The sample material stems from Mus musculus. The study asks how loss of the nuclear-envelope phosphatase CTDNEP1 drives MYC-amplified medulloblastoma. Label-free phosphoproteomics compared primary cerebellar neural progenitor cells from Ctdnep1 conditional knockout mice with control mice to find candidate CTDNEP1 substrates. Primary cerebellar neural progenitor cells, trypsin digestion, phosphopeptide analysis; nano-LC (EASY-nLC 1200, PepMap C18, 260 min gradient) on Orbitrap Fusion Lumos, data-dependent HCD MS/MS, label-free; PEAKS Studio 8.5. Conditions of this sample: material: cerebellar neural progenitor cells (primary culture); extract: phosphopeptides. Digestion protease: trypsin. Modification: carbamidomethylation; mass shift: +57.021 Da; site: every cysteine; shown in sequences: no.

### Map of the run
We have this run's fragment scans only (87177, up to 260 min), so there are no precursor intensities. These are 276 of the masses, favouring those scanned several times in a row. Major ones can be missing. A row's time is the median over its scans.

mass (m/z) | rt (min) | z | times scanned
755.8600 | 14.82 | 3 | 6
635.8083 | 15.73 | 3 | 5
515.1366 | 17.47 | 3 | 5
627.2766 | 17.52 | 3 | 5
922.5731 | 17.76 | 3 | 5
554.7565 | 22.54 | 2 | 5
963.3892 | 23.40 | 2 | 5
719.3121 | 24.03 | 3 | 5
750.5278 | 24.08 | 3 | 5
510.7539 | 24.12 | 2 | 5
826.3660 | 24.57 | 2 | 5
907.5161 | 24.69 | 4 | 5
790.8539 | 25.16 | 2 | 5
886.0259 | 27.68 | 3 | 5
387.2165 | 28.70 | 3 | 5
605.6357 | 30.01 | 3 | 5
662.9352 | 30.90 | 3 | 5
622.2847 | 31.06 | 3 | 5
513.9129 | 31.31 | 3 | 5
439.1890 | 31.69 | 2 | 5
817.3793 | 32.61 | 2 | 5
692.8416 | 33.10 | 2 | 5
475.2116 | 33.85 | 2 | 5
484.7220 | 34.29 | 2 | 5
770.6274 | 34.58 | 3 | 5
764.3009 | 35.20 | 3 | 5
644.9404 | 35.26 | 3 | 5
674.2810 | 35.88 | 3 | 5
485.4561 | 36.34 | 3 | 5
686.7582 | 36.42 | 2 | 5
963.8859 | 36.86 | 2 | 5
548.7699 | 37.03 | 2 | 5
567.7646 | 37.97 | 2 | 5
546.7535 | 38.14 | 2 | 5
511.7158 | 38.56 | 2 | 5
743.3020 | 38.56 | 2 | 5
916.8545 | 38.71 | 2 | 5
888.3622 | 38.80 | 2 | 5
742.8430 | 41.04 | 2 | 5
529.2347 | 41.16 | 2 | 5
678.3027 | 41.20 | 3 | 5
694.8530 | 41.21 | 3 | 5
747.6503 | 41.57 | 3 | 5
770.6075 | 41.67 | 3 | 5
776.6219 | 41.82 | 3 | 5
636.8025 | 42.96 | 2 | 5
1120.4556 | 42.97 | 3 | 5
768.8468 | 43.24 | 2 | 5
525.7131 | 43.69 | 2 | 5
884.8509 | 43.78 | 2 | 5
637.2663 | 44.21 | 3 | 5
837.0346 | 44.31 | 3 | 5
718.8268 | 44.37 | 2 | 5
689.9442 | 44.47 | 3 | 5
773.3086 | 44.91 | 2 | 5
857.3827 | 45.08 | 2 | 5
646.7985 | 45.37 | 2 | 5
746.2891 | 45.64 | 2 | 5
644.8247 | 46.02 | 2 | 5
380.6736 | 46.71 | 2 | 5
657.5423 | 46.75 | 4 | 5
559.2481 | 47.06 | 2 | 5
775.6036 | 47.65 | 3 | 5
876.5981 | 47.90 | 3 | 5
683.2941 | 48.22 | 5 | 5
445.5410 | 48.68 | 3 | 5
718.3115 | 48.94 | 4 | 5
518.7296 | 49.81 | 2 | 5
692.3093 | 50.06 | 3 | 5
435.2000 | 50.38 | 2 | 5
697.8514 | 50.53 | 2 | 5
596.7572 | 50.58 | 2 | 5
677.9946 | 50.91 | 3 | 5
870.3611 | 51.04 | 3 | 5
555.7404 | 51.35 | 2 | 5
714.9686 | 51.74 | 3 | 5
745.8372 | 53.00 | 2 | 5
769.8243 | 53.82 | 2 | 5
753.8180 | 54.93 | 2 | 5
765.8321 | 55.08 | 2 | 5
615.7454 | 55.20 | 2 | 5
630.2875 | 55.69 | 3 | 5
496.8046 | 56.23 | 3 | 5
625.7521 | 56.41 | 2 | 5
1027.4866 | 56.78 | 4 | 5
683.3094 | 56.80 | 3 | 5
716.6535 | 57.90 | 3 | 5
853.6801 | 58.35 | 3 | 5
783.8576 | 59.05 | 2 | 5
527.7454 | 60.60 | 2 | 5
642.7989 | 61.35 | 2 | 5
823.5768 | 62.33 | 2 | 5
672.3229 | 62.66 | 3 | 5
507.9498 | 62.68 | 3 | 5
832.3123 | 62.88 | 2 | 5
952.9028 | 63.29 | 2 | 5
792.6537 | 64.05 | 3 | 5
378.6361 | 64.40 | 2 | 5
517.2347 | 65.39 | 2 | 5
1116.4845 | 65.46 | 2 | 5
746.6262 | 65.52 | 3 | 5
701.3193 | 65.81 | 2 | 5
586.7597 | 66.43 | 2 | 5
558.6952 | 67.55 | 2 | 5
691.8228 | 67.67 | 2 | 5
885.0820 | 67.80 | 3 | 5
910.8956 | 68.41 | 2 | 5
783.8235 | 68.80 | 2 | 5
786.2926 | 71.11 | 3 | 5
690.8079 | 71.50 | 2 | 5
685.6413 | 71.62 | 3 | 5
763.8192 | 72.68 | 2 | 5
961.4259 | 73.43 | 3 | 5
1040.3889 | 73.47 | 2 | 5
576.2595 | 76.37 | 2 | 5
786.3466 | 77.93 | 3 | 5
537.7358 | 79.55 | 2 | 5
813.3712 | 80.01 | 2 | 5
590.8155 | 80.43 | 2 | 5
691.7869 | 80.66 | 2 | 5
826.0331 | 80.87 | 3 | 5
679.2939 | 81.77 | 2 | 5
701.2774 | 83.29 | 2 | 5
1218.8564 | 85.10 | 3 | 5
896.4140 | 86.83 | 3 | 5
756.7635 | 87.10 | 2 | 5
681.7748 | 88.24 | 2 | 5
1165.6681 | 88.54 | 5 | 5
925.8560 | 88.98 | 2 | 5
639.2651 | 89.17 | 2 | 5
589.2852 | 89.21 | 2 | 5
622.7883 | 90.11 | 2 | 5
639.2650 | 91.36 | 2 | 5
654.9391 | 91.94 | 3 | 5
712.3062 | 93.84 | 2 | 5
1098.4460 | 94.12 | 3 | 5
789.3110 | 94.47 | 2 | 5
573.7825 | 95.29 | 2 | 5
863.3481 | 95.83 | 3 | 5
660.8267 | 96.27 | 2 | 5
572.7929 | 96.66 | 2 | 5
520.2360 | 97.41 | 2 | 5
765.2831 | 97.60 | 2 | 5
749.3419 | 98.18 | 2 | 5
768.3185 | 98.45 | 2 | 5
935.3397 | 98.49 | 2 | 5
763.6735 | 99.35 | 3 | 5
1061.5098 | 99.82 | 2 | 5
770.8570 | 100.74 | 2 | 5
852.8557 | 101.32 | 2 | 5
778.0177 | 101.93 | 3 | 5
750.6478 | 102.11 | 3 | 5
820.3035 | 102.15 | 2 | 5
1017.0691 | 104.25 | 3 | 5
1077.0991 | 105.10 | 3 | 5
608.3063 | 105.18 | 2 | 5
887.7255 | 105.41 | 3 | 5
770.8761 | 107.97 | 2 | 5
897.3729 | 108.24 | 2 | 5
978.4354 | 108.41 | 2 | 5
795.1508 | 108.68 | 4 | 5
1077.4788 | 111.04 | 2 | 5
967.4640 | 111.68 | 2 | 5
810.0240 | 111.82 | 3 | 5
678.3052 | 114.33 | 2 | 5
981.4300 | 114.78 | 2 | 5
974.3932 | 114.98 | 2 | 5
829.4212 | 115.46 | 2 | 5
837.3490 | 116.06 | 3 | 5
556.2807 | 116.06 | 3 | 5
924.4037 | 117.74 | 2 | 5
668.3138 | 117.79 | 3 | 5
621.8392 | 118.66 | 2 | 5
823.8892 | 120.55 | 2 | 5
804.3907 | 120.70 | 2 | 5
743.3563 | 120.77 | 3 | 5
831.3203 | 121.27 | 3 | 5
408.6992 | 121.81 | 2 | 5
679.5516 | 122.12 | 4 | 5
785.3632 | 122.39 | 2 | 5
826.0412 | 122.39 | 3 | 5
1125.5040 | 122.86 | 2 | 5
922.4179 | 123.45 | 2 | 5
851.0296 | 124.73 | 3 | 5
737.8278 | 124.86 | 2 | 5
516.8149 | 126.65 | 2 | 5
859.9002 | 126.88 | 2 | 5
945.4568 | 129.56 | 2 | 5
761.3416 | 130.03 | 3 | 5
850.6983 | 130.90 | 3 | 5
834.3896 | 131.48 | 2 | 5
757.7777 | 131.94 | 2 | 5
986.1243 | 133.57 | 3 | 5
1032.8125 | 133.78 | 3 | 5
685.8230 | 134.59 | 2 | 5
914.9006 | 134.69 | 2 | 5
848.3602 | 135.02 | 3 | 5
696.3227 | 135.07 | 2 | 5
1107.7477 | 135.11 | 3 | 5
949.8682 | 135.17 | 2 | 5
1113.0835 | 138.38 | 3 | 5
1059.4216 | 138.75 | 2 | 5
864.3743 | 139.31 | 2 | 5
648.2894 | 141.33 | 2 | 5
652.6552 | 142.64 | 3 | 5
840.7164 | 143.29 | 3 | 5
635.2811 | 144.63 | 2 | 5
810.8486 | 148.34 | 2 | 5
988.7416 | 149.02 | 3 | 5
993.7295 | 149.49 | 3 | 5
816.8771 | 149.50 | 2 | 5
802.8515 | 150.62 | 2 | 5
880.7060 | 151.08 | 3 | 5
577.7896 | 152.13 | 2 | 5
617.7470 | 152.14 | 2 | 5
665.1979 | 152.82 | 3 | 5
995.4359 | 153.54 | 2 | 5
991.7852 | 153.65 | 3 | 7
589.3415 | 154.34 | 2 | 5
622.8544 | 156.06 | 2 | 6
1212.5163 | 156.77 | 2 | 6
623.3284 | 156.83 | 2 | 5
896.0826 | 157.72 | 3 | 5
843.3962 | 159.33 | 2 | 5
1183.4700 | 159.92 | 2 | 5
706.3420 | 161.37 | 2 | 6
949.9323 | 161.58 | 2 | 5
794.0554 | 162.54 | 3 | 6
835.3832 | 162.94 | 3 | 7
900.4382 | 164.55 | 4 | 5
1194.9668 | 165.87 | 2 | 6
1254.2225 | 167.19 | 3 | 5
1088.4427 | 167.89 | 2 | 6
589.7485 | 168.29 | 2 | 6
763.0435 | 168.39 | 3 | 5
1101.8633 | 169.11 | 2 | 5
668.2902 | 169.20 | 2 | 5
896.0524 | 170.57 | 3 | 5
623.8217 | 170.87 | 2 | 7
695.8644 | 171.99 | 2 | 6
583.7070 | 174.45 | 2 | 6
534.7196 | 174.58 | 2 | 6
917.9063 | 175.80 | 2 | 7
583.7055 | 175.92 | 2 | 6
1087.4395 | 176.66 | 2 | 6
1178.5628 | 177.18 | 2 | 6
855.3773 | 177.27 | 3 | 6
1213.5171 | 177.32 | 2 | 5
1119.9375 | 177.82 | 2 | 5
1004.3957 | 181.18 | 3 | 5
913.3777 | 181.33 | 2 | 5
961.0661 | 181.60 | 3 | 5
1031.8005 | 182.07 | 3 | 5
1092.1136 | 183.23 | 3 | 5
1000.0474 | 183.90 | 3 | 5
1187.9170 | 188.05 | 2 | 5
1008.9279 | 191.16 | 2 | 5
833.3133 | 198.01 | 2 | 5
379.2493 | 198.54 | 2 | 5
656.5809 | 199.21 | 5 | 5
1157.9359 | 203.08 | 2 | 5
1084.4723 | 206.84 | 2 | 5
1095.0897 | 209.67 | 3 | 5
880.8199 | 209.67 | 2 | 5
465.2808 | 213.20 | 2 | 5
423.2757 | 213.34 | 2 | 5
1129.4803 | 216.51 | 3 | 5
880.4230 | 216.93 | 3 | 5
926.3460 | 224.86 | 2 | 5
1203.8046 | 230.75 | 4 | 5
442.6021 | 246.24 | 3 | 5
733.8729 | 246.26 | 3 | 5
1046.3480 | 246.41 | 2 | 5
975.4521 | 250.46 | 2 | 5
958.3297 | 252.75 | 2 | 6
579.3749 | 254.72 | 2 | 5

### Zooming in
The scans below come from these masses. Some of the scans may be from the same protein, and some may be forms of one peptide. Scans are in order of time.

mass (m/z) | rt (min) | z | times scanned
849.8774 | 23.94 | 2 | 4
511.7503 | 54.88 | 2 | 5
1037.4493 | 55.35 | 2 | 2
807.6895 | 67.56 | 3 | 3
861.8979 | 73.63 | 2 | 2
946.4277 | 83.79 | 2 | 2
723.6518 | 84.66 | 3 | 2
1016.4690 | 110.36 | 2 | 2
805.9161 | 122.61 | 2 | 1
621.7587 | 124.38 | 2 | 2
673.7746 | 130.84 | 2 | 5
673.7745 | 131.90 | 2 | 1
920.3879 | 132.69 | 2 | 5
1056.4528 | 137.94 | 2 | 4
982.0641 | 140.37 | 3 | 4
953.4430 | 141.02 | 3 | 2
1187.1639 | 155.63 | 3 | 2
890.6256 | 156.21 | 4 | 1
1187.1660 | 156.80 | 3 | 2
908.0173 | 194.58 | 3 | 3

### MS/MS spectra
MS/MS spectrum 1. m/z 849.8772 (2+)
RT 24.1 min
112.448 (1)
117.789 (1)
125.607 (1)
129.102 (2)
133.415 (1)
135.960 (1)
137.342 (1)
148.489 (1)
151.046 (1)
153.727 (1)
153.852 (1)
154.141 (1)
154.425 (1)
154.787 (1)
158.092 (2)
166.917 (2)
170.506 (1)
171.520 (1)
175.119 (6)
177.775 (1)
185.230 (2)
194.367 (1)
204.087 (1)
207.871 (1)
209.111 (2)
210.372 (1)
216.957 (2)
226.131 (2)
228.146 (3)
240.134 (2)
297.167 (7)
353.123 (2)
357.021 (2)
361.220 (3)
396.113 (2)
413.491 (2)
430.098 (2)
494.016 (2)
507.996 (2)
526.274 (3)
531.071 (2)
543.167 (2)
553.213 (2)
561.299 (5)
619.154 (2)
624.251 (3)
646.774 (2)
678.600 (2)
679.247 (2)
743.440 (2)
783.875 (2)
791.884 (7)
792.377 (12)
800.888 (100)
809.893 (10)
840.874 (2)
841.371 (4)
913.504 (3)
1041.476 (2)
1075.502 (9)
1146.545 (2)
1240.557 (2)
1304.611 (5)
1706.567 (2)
Candidate peptides:
  RAS(+79.97)SAAPSGSGEAESVR, strong, 90%
Protein: Pantothenate kinase 2, mitochondrial (Pank2, Q7M753)
Peak annotations: y1-17 = 158.092; y1 = 175.119; b2 = 228.146; int AAP = 240.134; b3-98 = 297.167; y3 = 361.220; b6-98 = 526.274; b5 = 553.213; y5 = 561.299; b6 = 624.251; prec-98^2 = 800.888; prec-18^2 = 840.874; prec-17^2 = 841.371; y11 = 1075.502; y12 = 1146.545; b14-98 = 1240.557; y14 = 1304.611

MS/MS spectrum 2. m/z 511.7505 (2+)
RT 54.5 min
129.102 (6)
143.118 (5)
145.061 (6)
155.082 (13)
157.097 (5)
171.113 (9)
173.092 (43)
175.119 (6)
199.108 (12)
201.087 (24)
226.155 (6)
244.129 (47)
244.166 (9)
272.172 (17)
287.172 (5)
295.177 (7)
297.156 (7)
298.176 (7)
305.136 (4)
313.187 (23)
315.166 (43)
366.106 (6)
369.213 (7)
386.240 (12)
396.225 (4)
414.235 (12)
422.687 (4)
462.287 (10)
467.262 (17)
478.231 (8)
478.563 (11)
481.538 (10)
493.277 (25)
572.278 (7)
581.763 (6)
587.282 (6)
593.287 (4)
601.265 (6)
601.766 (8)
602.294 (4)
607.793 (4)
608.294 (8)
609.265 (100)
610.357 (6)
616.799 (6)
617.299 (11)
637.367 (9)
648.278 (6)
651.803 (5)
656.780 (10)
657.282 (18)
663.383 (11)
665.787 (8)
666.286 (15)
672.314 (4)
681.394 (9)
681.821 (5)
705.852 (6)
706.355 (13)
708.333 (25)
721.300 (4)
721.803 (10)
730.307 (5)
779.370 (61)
Candidate peptides:
  SGVAVPTS(+79.97)PK, very strong, 98%
Protein: Programmed cell death protein 4 (Pdcd4, Q61823)
Peak annotations: y1-18 = 129.102; int VA-28 = 143.118; b2 = 145.061; int GV = 157.097; int VA = 171.113; int PT = 199.108; y2-18 = 226.155; b3 = 244.129; y2 = 244.166; a4 = 287.172; b4-18 = 297.156; int VPT = 298.176; y5^2 = 305.136; y3-98 = 313.187; b4 = 315.166; int PTS(+79.97) = 366.106; int AVPT = 369.213; a5 = 386.240; b5-18 = 396.225; b5 = 414.235; b6-18 = 493.277; y5 = 609.265; y6-98 = 610.357; y7-98 = 681.394; y6 = 708.333; y7 = 779.370

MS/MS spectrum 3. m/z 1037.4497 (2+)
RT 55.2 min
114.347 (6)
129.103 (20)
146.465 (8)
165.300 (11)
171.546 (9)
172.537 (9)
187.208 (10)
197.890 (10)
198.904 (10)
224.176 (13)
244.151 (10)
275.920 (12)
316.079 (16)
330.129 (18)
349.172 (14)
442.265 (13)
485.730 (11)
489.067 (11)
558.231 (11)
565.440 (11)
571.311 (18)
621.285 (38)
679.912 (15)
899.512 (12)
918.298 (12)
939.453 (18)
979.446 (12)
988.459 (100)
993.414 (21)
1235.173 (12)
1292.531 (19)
Candidate peptides:
  KLEEALS(+79.97)TEGAEDTGNSDK, weak, 55%
  KLEEALST(+79.97)EGAEDTGNSDK, very weak, 30%
Same sequence; the site is what is uncertain.
Protein: Protein phosphatase 1G (Ppm1g, Q61074)
Peak annotations under the best match: y1-18 = 129.103; b2-18 = 224.176; int EEA = 330.129; y3 = 349.172; b5 = 571.311; y6 = 621.285; prec-98^2 = 988.459; y10 = 993.414; y13-98 = 1292.531

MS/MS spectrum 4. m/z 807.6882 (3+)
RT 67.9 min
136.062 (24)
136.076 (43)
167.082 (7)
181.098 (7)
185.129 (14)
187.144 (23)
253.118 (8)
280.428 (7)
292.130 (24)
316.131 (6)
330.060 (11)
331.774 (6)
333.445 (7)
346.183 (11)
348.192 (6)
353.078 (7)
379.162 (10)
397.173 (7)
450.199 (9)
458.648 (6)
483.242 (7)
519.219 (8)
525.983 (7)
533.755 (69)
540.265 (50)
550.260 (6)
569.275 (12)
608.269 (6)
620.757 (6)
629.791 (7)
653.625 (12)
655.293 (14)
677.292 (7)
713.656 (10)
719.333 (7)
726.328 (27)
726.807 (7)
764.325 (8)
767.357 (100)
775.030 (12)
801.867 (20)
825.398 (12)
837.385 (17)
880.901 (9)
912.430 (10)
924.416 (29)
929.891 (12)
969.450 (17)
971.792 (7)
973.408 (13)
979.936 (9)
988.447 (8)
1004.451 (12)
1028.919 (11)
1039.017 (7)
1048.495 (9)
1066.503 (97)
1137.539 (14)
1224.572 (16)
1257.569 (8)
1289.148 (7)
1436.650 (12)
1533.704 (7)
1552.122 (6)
Candidate peptides:
  AYLPFATAACAPEPGT(+79.97)PRT(+79.97)NR, weak, 55%
Protein: Thyroid peroxidase (Tpo, P35419), if the peptide is right
Peak annotations: imm Y = 136.076; b3 = 348.192; y4-18 = 608.269; prec-98^3 = 775.030; y18-98^2 = 988.447; y18-17^2 = 1028.919; b10-18 = 1048.495; b10 = 1066.503; b11 = 1137.539; y11-98 = 1257.569

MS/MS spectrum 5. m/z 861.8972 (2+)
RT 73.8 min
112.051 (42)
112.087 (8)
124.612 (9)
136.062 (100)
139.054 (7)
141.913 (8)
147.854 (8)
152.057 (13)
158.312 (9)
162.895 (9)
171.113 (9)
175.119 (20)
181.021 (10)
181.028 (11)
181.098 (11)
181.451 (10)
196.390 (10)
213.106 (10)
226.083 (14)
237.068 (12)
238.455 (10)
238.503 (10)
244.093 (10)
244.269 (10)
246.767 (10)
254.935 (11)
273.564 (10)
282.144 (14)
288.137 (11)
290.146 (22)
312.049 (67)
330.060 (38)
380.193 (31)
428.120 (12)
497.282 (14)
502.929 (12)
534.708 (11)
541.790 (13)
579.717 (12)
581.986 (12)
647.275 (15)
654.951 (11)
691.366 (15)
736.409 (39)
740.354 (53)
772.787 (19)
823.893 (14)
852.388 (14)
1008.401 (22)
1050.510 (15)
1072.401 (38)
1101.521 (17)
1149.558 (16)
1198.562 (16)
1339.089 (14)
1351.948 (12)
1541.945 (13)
Candidate peptides:
  ENPPSPPTS(+79.97)PAAPQPR, moderate, 80%
  ENPPSPPT(+79.97)SPAAPQPR, very weak, 5%
Same sequence; the site is what is uncertain.
Protein: Swi5-dependent recombination DNA repair protein 1 homolog (Sfr1, Q8BP27)
Peak annotations under the best match: imm R-17 = 112.087; y1 = 175.119; b2-18 = 226.083; b2 = 244.093; y4 = 497.282; y14-98^2 = 691.366; y7 = 736.409; y14^2 = 740.354; y11 = 1198.562

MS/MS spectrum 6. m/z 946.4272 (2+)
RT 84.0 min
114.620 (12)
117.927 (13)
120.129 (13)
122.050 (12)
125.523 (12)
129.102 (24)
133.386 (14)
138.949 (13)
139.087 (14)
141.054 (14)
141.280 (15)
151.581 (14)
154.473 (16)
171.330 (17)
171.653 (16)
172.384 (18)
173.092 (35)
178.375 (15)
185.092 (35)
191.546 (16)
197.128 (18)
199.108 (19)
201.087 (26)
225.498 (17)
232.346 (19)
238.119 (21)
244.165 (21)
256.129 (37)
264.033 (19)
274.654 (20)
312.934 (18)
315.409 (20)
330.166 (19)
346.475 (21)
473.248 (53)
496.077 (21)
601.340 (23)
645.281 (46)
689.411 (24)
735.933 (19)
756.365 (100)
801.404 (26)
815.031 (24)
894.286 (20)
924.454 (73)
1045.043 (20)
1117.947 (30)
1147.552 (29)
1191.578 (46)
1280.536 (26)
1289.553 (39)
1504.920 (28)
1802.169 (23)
Candidate peptides:
  TTATLDPTS(+79.97)PAPGEGPSGR, strong, 85%
Protein: TCF3 fusion partner homolog (Tfpt, Q3U1J1)
Peak annotations: b2-18 = 185.092; b3-18 = 256.129; int TLD = 330.166; y5 = 473.248; y13^2 = 645.281; y8 = 756.365; b8 = 801.404; y10 = 924.454; y13-98 = 1191.578; y13 = 1289.553

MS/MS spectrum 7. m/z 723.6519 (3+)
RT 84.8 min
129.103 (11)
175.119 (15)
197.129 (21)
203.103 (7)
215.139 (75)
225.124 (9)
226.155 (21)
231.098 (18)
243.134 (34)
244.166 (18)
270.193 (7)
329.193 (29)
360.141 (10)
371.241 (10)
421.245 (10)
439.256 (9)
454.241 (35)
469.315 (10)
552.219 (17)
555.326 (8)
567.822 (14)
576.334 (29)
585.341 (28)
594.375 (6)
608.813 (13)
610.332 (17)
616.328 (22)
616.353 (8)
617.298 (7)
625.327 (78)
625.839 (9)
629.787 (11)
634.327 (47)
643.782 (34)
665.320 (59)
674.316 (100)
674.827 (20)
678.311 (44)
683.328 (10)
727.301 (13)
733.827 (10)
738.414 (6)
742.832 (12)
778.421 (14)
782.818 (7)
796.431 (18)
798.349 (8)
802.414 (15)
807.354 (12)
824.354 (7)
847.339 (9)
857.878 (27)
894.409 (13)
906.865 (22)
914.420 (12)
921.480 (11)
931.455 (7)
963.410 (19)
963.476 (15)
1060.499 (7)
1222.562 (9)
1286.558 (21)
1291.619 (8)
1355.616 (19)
Candidate peptides: not identified

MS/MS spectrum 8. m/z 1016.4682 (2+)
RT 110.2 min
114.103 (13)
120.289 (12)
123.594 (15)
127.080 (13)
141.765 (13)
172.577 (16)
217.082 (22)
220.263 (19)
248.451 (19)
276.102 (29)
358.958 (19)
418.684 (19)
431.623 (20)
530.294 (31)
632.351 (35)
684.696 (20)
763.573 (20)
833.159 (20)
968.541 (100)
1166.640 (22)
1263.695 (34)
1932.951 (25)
Candidate peptides:
  SEVDGGS(+79.97)GPPTPGPTTTLGPK, weak, 55%
Protein: Snf2-related CREBBP activator protein (Srcap, A0A087WQ44), if the peptide is right
Peak annotations: b2 = 217.082; y13^2 = 632.351; y10 = 968.541; y12 = 1166.640; y13 = 1263.695

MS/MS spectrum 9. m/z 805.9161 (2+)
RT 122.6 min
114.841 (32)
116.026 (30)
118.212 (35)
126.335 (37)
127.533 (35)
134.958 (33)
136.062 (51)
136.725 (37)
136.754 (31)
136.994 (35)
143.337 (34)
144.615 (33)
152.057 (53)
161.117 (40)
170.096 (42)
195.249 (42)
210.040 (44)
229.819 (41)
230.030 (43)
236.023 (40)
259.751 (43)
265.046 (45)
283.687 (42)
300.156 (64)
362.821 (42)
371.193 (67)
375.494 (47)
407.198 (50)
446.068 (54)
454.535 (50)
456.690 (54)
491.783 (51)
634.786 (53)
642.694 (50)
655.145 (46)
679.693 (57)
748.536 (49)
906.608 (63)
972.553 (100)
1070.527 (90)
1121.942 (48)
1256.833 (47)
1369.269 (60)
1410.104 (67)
Candidate peptides: not identified

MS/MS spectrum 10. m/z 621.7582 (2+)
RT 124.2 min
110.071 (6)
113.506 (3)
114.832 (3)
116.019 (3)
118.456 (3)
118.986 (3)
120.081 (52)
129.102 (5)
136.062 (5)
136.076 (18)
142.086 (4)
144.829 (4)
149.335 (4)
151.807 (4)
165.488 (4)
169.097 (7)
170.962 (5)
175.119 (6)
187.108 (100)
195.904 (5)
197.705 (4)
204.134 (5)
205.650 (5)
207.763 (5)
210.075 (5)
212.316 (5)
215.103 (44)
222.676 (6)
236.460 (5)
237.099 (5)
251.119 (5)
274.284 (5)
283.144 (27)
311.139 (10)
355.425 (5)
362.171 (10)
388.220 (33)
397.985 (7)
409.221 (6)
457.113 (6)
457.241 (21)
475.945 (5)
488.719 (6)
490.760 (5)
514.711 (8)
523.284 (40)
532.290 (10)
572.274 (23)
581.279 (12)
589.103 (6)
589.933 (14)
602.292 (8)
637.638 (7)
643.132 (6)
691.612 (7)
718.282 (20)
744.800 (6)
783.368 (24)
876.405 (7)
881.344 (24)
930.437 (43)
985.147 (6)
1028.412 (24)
Candidate peptides:
  DVFYYS(+79.97)PSGK, very strong, 99%
Protein: Methyl-CpG-binding domain protein 3 (Mbd3, Q9Z2D8)
Peak annotations: imm F = 120.081; y1-18 = 129.102; imm Y = 136.076; a2 = 187.108; y2 = 204.134; b2 = 215.103; int FY-28 = 283.144; int FY = 311.139; b3 = 362.171; y4 = 388.220; y5-98 = 457.241; y8^2 = 514.711; y6 = 718.282; y7-98 = 783.368; y7 = 881.344; y8-98 = 930.437; y8 = 1028.412

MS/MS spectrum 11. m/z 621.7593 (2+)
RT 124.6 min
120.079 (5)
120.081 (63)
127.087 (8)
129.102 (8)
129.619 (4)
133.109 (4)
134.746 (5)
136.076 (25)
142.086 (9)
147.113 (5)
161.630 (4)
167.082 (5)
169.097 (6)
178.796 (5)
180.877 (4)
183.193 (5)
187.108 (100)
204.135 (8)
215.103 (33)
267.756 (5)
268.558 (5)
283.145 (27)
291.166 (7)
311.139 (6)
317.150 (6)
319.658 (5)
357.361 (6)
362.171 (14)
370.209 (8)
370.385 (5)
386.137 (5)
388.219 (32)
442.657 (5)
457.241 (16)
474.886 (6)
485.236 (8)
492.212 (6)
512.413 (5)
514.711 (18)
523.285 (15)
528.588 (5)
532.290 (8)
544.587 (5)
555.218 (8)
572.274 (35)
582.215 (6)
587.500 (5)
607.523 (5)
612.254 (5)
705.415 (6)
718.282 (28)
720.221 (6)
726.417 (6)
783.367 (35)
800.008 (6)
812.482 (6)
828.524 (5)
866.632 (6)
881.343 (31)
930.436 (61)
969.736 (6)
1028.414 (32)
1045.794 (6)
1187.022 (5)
Same precursor as scan 10 and at about the same time. Recurring here: that scan's b2, b3, y2, y4, y6, y7, y8 and y8^2.
Candidate peptides:
  DVFYYS(+79.97)PSGK, very strong, 99%
Protein: Methyl-CpG-binding domain protein 3 (Mbd3, Q9Z2D8)
Peak annotations: imm F = 120.081; y1-18 = 129.102; imm Y = 136.076; y1 = 147.113; a2 = 187.108; y2 = 204.135; b2 = 215.103; int FY-28 = 283.145; y3 = 291.166; int FY = 311.139; b3 = 362.171; y4-18 = 370.209; y4 = 388.219; y5-98 = 457.241; y8^2 = 514.711; y5 = 555.218; y6 = 718.282; y7-98 = 783.367; y7 = 881.343; y8-98 = 930.436; y8 = 1028.414

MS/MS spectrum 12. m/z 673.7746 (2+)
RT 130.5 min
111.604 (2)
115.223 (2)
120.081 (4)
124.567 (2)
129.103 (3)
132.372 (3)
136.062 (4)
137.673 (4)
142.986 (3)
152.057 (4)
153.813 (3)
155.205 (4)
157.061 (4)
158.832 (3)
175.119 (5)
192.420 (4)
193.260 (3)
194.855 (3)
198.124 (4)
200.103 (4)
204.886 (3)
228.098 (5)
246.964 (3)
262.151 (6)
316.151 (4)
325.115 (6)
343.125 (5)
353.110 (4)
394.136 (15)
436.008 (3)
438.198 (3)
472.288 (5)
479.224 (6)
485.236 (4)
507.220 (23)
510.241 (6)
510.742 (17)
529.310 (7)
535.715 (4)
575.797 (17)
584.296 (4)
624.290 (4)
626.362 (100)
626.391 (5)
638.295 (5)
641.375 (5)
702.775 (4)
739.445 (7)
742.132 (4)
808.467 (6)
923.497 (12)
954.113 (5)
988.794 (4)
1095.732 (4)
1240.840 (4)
Candidate peptides:
  SS(+79.97)ADS(+79.97)LPGPISR, weak, 50%
  S(+79.97)SADS(+79.97)LPGPISR, weak, 45%
Same sequence; the site is what is uncertain.
Protein: Nuclear receptor coactivator 5 (Ncoa5, Q91W39)
Peak annotations under the best match: b2-98 = 157.061; y1 = 175.119; b3-98 = 228.098; y2 = 262.151; b4-98 = 343.125; y4 = 472.288; y5 = 529.310; y6 = 626.362; y7 = 739.445; y8-98 = 808.467; y9-98 = 923.497

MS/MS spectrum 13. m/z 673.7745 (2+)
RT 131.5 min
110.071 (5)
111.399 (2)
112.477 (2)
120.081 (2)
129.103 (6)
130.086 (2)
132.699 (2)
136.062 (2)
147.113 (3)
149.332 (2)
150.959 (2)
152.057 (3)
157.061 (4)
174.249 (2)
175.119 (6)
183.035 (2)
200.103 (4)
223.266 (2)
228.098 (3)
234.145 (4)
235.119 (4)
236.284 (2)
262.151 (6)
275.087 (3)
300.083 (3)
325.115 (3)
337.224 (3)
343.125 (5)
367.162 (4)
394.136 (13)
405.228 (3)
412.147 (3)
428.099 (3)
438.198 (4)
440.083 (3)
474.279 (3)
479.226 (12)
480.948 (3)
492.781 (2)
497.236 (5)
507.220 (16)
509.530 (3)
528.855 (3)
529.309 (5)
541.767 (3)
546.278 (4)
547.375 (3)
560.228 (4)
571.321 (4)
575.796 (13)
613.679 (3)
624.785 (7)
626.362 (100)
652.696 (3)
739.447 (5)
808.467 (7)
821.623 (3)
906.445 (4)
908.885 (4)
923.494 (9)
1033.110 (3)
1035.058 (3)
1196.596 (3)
Candidate peptides:
  S(+79.97)SADS(+79.97)LPGPISR, weak, 50%
  SS(+79.97)ADS(+79.97)LPGPISR, weak, 50%
Same sequence; the site is what is uncertain.
Protein: Nuclear receptor coactivator 5 (Ncoa5, Q91W39)
Peak annotations under the best match: b2-98 = 157.061; y1 = 175.119; b3-98 = 228.098; y2 = 262.151; b4-98 = 343.125; y5 = 529.309; prec-98^2 = 624.785; y6 = 626.362; y7 = 739.447; y8-98 = 808.467; y8 = 906.445; y9-98 = 923.494

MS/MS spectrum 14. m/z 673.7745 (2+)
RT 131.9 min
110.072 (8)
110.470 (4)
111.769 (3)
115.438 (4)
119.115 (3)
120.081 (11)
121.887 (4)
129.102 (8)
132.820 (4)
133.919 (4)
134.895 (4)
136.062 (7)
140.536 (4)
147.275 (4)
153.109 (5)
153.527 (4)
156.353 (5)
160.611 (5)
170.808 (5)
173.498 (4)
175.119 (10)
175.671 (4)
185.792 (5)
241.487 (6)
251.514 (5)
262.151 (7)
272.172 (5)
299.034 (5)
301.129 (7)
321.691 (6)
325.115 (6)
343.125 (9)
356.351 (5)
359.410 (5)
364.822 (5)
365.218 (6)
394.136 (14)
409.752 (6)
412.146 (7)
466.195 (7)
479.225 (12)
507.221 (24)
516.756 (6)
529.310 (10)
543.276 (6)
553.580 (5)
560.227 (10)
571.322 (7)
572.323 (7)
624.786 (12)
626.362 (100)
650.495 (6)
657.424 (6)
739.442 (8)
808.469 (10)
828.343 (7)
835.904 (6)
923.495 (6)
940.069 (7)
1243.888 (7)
Candidate peptides:
  S(+79.97)SADS(+79.97)LPGPISR, weak, 60%
  SS(+79.97)ADS(+79.97)LPGPISR, weak, 40%
Same sequence; the site is what is uncertain.
Protein: Nuclear receptor coactivator 5 (Ncoa5, Q91W39)
Peak annotations under the best match: y1 = 175.119; y2 = 262.151; b4-98 = 343.125; int LPGP = 365.218; y5 = 529.310; prec-98^2 = 624.786; y6 = 626.362; y7 = 739.442; y8-98 = 808.469; y9-98 = 923.495

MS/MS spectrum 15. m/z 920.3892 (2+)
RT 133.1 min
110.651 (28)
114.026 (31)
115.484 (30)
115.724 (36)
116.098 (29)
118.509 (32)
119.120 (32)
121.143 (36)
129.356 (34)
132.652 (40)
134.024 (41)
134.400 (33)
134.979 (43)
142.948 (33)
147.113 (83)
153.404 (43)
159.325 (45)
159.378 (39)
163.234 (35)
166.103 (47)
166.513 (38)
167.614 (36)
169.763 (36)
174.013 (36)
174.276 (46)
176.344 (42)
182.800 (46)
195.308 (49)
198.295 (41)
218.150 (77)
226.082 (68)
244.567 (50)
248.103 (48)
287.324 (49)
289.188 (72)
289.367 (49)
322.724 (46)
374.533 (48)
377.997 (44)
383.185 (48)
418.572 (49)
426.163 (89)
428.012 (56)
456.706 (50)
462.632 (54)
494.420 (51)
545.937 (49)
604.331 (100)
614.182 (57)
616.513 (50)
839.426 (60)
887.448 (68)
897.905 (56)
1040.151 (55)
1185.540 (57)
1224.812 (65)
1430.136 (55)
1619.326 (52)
Candidate peptides:
  (+42.01)-AENSLS(+79.97)DGGPADSVEAAK, weak, 60%
  (+42.01)-AENS(+79.97)LSDGGPADSVEAAK, very weak, 30%
Same sequence; the site is what is uncertain.
Protein: Nucleosome assembly protein 1-like 4 (Nap1l4, Q78ZA7)
Peak annotations under the best match: y1 = 147.113; y2 = 218.150; y3 = 289.188; b4-18 = 426.163; y6 = 604.331; y9 = 887.448; y13-98 = 1185.540

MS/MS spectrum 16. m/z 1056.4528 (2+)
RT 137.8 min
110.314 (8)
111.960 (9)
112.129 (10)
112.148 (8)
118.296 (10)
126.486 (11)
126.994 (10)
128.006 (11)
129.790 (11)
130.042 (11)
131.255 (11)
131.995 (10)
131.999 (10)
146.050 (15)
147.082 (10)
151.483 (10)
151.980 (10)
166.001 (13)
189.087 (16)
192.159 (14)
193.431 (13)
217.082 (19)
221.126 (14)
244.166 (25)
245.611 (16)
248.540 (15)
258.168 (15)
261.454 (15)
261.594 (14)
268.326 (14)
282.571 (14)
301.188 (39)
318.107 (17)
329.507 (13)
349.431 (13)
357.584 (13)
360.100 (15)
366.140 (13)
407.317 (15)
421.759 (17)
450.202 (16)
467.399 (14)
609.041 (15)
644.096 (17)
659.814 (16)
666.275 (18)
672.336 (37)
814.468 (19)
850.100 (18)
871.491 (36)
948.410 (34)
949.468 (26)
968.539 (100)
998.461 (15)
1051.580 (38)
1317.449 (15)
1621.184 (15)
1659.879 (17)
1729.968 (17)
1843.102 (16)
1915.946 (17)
Candidate peptides:
  SEVDGGS(+79.97)GPPT(+79.97)PGPTTTLGPK, moderate, 80%
  S(+79.97)EVDGGSGPPT(+79.97)PGPTTTLGPK, very weak, 10%
Same sequence; the site is what is uncertain.
Protein: Snf2-related CREBBP activator protein (Srcap, A0A087WQ44)
Peak annotations under the best match: a2 = 189.087; b2 = 217.082; y2 = 244.166; y3 = 301.188; y13^2 = 672.336; y8 = 814.468; y9 = 871.491; y19^2 = 948.410; y10 = 968.539; y11-98 = 1051.580

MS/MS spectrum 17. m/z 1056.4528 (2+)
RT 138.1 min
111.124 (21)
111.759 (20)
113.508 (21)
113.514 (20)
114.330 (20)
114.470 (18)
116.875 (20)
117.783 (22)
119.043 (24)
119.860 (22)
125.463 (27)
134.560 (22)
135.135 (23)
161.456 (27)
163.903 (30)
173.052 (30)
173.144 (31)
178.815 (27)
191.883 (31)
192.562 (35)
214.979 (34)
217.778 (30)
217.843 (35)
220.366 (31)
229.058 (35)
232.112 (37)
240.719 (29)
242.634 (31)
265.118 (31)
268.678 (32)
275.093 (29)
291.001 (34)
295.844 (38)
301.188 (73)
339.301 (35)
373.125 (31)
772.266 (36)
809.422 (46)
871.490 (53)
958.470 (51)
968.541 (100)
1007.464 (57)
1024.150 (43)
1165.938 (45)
Candidate peptides:
  S(+79.97)EVDGGS(+79.97)GPPTPGPTTTLGPK, weak, 40%
  S(+79.97)EVDGGSGPPT(+79.97)PGPTTTLGPK, very weak, 15%
Same sequence; the site is what is uncertain.
Protein: Snf2-related CREBBP activator protein (Srcap, A0A087WQ44), if the peptide is right
Peak annotations under the best match: y3 = 301.188; y9 = 871.490; y10 = 968.541; prec-98^2 = 1007.464

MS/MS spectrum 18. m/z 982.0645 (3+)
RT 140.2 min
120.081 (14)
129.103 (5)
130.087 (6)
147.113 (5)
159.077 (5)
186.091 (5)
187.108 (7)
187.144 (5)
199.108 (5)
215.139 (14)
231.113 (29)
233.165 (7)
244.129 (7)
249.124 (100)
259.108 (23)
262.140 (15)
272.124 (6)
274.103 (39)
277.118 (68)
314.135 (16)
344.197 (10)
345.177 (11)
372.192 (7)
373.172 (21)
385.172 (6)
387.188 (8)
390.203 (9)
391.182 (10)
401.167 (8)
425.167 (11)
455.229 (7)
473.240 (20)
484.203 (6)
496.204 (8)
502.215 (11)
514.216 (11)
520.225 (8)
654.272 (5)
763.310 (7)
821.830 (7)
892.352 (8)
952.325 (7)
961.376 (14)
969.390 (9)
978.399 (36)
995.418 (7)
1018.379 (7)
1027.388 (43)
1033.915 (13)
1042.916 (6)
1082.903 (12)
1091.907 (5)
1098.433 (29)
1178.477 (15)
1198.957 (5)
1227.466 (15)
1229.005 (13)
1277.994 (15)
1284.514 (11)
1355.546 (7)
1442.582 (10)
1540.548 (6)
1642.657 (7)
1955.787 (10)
Candidate peptides:
  EFITGDVEPTDAESAWHS(+79.97)ENEEEDK, very strong, 99%
Protein: Nucleosome assembly protein 1-like 4 (Nap1l4, Q78ZA7)
Peak annotations: imm F = 120.081; y1-18 = 129.103; y1-17 = 130.087; y1 = 147.113; int TG = 159.077; int IT-28 = 187.144; int PT = 199.108; int IT = 215.139; y2-18 = 244.129; a2 = 249.124; b2-18 = 259.108; y2 = 262.140; int GDV = 272.124; int TGD = 274.103; b2 = 277.118; int PTD = 314.135; b3-18 = 372.192; y3-18 = 373.172; int PTDA = 385.172; int ITGD = 387.188; b3 = 390.203; y3 = 391.182; int GDVE = 401.167; b4-18 = 473.240; y4-18 = 502.215; int PTDAE = 514.216; y4 = 520.225; y6 = 763.310; y14-98^2 = 821.830; y7 = 892.352; y8-98 = 961.376; y17-98^2 = 978.399; y17-18^2 = 1018.379; y17^2 = 1027.388; y18-98^2 = 1042.916; y18-18^2 = 1082.903; y18^2 = 1091.907; y9-98 = 1098.433; y21-98^2 = 1178.477; y20^2 = 1198.957; y21^2 = 1227.466; y22-98^2 = 1229.005; y22^2 = 1277.994; y10-98 = 1284.514; y11-98 = 1355.546; y12-98 = 1442.582; y12 = 1540.548; y14-98 = 1642.657; y17-98 = 1955.787

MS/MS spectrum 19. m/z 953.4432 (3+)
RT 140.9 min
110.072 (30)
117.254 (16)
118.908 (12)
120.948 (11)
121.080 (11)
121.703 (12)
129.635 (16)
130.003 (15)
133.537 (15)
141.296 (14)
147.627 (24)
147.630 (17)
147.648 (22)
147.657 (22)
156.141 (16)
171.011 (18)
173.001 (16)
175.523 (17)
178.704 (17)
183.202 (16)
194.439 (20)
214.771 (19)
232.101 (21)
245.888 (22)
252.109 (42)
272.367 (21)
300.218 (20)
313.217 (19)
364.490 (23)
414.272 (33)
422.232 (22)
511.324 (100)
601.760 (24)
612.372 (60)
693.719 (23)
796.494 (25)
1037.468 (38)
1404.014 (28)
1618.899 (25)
Candidate peptides:
  HNELGT(+79.97)TTGGSPEN(+0.98)GEGTELAITPPAVK, weak, 55%
Protein: Snf2-related CREBBP activator protein (Srcap, A0A087WQ44), if the peptide is right
Peak annotations: imm H = 110.072; b2 = 252.109; y4 = 414.272; y5 = 511.324; y6 = 612.372; y8 = 796.494; b11-98 = 1037.468

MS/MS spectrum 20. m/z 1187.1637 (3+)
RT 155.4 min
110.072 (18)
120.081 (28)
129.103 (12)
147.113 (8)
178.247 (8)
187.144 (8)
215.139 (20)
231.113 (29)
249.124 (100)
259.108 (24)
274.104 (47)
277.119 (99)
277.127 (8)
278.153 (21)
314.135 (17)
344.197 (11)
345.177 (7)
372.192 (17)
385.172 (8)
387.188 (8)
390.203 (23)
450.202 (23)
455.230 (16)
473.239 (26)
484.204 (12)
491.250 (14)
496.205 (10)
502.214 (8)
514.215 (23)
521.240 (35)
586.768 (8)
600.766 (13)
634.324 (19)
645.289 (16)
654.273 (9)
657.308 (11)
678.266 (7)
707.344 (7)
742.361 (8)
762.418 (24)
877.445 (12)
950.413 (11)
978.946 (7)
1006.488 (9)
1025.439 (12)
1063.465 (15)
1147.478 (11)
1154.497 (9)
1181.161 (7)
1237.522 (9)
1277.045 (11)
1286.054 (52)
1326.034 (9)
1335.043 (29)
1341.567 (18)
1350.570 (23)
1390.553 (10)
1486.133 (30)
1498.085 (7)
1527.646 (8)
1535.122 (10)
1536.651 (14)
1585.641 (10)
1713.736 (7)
Relative to scan 18, this peptide measures about 615.30 Da heavier. Shared peaks include that scan's b2, b3 and y1. Shifted by that mass, divided by the ion's charge: that scan's y2 to 877.445 (y8 here), y3 to 1006.488 (y9 here), y17^2 to 1335.043 (y23^2 here), y21^2 to 1535.122 (y27^2 here), y22^2 to 1585.641 (y28^2 here).
Candidate peptides:
  EFITGDVEPTDAESAWHS(+79.97)ENEEEDKLAGDMK, strong, 95%
Protein: Nucleosome assembly protein 1-like 4 (Nap1l4, Q78ZA7)
Peak annotations: imm H = 110.072; imm F = 120.081; y1-18 = 129.103; y1 = 147.113; int IT-28 = 187.144; int IT = 215.139; a2 = 249.124; b2-18 = 259.108; int TGD = 274.104; b2 = 277.119; y2 = 278.153; int PTD = 314.135; b3-18 = 372.192; int PTDA = 385.172; int ITGD = 387.188; b3 = 390.203; y4 = 450.202; b4-18 = 473.239; b4 = 491.250; int EEDK = 502.214; int PTDAE = 514.215; y5 = 521.240; y6 = 634.324; b6-18 = 645.289; y7 = 762.418; y8 = 877.445; y16-98^2 = 950.413; y9 = 1006.488; prec-98^3 = 1154.497; prec-18^3 = 1181.161; y22-98^2 = 1237.522; y23-98^2 = 1286.054; y23-18^2 = 1326.034; y23^2 = 1335.043; y27-98^2 = 1486.133; y26-17^2 = 1498.085; y27^2 = 1535.122; y28-98^2 = 1536.651; y28^2 = 1585.641; y15-98 = 1713.736

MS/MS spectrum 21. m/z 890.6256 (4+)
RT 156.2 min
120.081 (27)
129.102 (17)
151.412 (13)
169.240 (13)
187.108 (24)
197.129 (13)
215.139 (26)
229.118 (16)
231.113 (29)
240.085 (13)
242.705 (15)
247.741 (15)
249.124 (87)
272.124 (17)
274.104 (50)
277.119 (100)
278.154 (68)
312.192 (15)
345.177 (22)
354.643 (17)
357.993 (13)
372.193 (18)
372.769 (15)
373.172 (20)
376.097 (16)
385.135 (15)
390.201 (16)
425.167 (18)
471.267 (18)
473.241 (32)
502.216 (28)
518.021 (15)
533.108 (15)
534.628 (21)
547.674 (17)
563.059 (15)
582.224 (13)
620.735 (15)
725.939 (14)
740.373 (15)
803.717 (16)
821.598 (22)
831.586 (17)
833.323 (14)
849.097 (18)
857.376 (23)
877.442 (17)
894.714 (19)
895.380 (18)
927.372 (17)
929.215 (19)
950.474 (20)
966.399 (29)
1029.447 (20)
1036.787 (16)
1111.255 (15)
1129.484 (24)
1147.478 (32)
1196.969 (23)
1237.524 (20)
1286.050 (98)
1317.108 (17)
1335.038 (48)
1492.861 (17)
The same neutral mass as scan 20, at another charge. Recurring here: scan 20's b2, b3, y2, y8 and y23^2.
Candidate peptides:
  EFITGDVEPTDAESAWHS(+79.97)ENEEEDKLAGDMK, moderate, 80%
  EFITGDVEPTDAES(+79.97)AWHSENEEEDKLAGDMK, very weak, 10%
Same sequence; the site is what is uncertain.
Protein: Nucleosome assembly protein 1-like 4 (Nap1l4, Q78ZA7)
Peak annotations under the best match: imm F = 120.081; y1-18 = 129.102; int IT-18 = 197.129; int IT = 215.139; int VE = 229.118; a2 = 249.124; int GDV = 272.124; int TGD = 274.104; b2 = 277.119; y2 = 278.154; b3-18 = 372.193; int EDK = 373.172; b3 = 390.201; b4-18 = 473.241; int EEDK = 502.216; y29^4 = 821.598; y15-98^2 = 857.376; y8 = 877.442; y25^3 = 966.399; y18-98^2 = 1029.447; y20-98^2 = 1129.484; y22-98^2 = 1237.524; y23-98^2 = 1286.050; y23^2 = 1335.038

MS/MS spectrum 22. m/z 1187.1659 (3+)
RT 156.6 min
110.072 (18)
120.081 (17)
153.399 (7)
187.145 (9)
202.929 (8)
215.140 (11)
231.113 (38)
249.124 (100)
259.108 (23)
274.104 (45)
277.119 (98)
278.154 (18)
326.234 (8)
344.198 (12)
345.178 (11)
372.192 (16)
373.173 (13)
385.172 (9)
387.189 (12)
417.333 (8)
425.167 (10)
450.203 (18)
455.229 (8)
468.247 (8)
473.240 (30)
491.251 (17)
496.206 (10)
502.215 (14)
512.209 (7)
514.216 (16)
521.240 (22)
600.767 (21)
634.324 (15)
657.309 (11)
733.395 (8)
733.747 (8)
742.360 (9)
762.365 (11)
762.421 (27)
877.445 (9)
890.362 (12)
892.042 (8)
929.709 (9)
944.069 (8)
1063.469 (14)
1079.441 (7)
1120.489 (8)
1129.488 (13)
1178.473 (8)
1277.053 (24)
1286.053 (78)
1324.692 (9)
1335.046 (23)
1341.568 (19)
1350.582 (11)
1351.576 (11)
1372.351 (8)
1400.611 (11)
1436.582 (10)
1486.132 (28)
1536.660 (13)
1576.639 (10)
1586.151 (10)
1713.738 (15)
Same precursor as scan 20. Shared peaks include that scan's b4, y2, y4, y5, y6, y7, y8 and y23^2.
Candidate peptides:
  EFITGDVEPTDAESAWHS(+79.97)ENEEEDKLAGDMK, moderate, 80%
  EFITGDVEPTDAES(+79.97)AWHSENEEEDKLAGDMK, very weak, 10%
Same sequence; the site is what is uncertain.
Protein: Nucleosome assembly protein 1-like 4 (Nap1l4, Q78ZA7)
Peak annotations under the best match: imm H = 110.072; imm F = 120.081; int IT-28 = 187.145; int IT = 215.140; a2 = 249.124; b2-18 = 259.108; int TGD = 274.104; b2 = 277.119; y2 = 278.154; b3-18 = 372.192; int EDK = 373.173; int PTDA = 385.172; int ITGD = 387.189; y4 = 450.203; b4-18 = 473.240; b4 = 491.251; int EEDK = 502.215; int PTDAE = 514.216; y5 = 521.240; y6 = 634.324; b7 = 762.365; y7 = 762.421; y8 = 877.445; y20-98^2 = 1129.488; y20^2 = 1178.473; y23-98^2 = 1286.053; y23^2 = 1335.046; y24-98^2 = 1350.582; y27-98^2 = 1486.132; y28-98^2 = 1536.660; y28-18^2 = 1576.639; y15-98 = 1713.738

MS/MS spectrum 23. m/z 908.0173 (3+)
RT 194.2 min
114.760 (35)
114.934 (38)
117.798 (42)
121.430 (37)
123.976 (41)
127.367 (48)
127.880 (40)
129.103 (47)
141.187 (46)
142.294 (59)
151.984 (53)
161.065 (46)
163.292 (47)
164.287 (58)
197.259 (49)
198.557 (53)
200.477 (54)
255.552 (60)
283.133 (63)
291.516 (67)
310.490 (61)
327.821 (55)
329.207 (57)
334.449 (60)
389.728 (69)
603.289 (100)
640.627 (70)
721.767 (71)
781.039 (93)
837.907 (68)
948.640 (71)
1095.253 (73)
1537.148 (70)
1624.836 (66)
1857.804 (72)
Candidate peptides: no confident match

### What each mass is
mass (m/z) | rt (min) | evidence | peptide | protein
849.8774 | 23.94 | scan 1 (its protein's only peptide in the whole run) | RAS(+79.97)SAAPSGSGEAESVR | Pank2 (rests on one peptide)
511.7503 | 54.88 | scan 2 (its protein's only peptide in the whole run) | SGVAVPTS(+79.97)PK | Pdcd4 (rests on one peptide)
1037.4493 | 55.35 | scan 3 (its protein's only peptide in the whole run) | KLEEALS(+79.97)TEGAEDTGNSDK (site uncertain) | Ppm1g (rests on one peptide)
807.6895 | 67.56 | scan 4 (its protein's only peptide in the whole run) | AYLPFATAACAPEPGT(+79.97)PRT(+79.97)NR (uncertain) | Tpo, if the peptide is right (rests on one peptide)
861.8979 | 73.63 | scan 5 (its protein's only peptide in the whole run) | ENPPSPPTS(+79.97)PAAPQPR (site uncertain) | Sfr1 (rests on one peptide)
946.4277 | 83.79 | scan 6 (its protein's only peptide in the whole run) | TTATLDPTS(+79.97)PAPGEGPSGR | Tfpt (rests on one peptide)
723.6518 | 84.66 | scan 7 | no label | -
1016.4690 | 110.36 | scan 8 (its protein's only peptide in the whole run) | SEVDGGS(+79.97)GPPTPGPTTTLGPK (uncertain) | Srcap, if the peptide is right (rests on one peptide)
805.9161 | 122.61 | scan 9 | no label | -
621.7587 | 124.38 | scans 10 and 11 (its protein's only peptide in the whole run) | DVFYYS(+79.97)PSGK | Mbd3 (rests on one peptide)
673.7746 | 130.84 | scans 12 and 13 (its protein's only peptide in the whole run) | SS(+79.97)ADS(+79.97)LPGPISR (site uncertain) | Ncoa5 (rests on one peptide)
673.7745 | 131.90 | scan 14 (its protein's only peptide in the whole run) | S(+79.97)SADS(+79.97)LPGPISR (site uncertain) | Ncoa5 (rests on one peptide)
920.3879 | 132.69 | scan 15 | (+42.01)-AENSLS(+79.97)DGGPADSVEAAK (site uncertain) | Nap1l4
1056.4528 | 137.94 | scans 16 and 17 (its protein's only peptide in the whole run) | SEVDGGS(+79.97)GPPT(+79.97)PGPTTTLGPK (site uncertain) | Srcap (rests on one peptide)
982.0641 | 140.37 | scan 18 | EFITGDVEPTDAESAWHS(+79.97)ENEEEDK | Nap1l4
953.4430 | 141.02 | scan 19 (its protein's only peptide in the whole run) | HNELGT(+79.97)TTGGSPEN(+0.98)GEGTELAITPPAVK (uncertain) | Srcap, if the peptide is right (rests on one peptide)
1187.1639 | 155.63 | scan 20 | EFITGDVEPTDAESAWHS(+79.97)ENEEEDKLAGDMK | Nap1l4
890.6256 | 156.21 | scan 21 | EFITGDVEPTDAESAWHS(+79.97)ENEEEDKLAGDMK (site uncertain) | Nap1l4
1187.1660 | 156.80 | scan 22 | EFITGDVEPTDAESAWHS(+79.97)ENEEEDKLAGDMK (site uncertain) | Nap1l4
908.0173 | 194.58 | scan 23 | no label | -

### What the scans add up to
- Scans 15, 18, 20, 21 and 22: 3 peptides of Nucleosome assembly protein 1-like 4 (Nap1l4, Q78ZA7). These scans cover residues 2-19 and 108-138 of its 375 residues.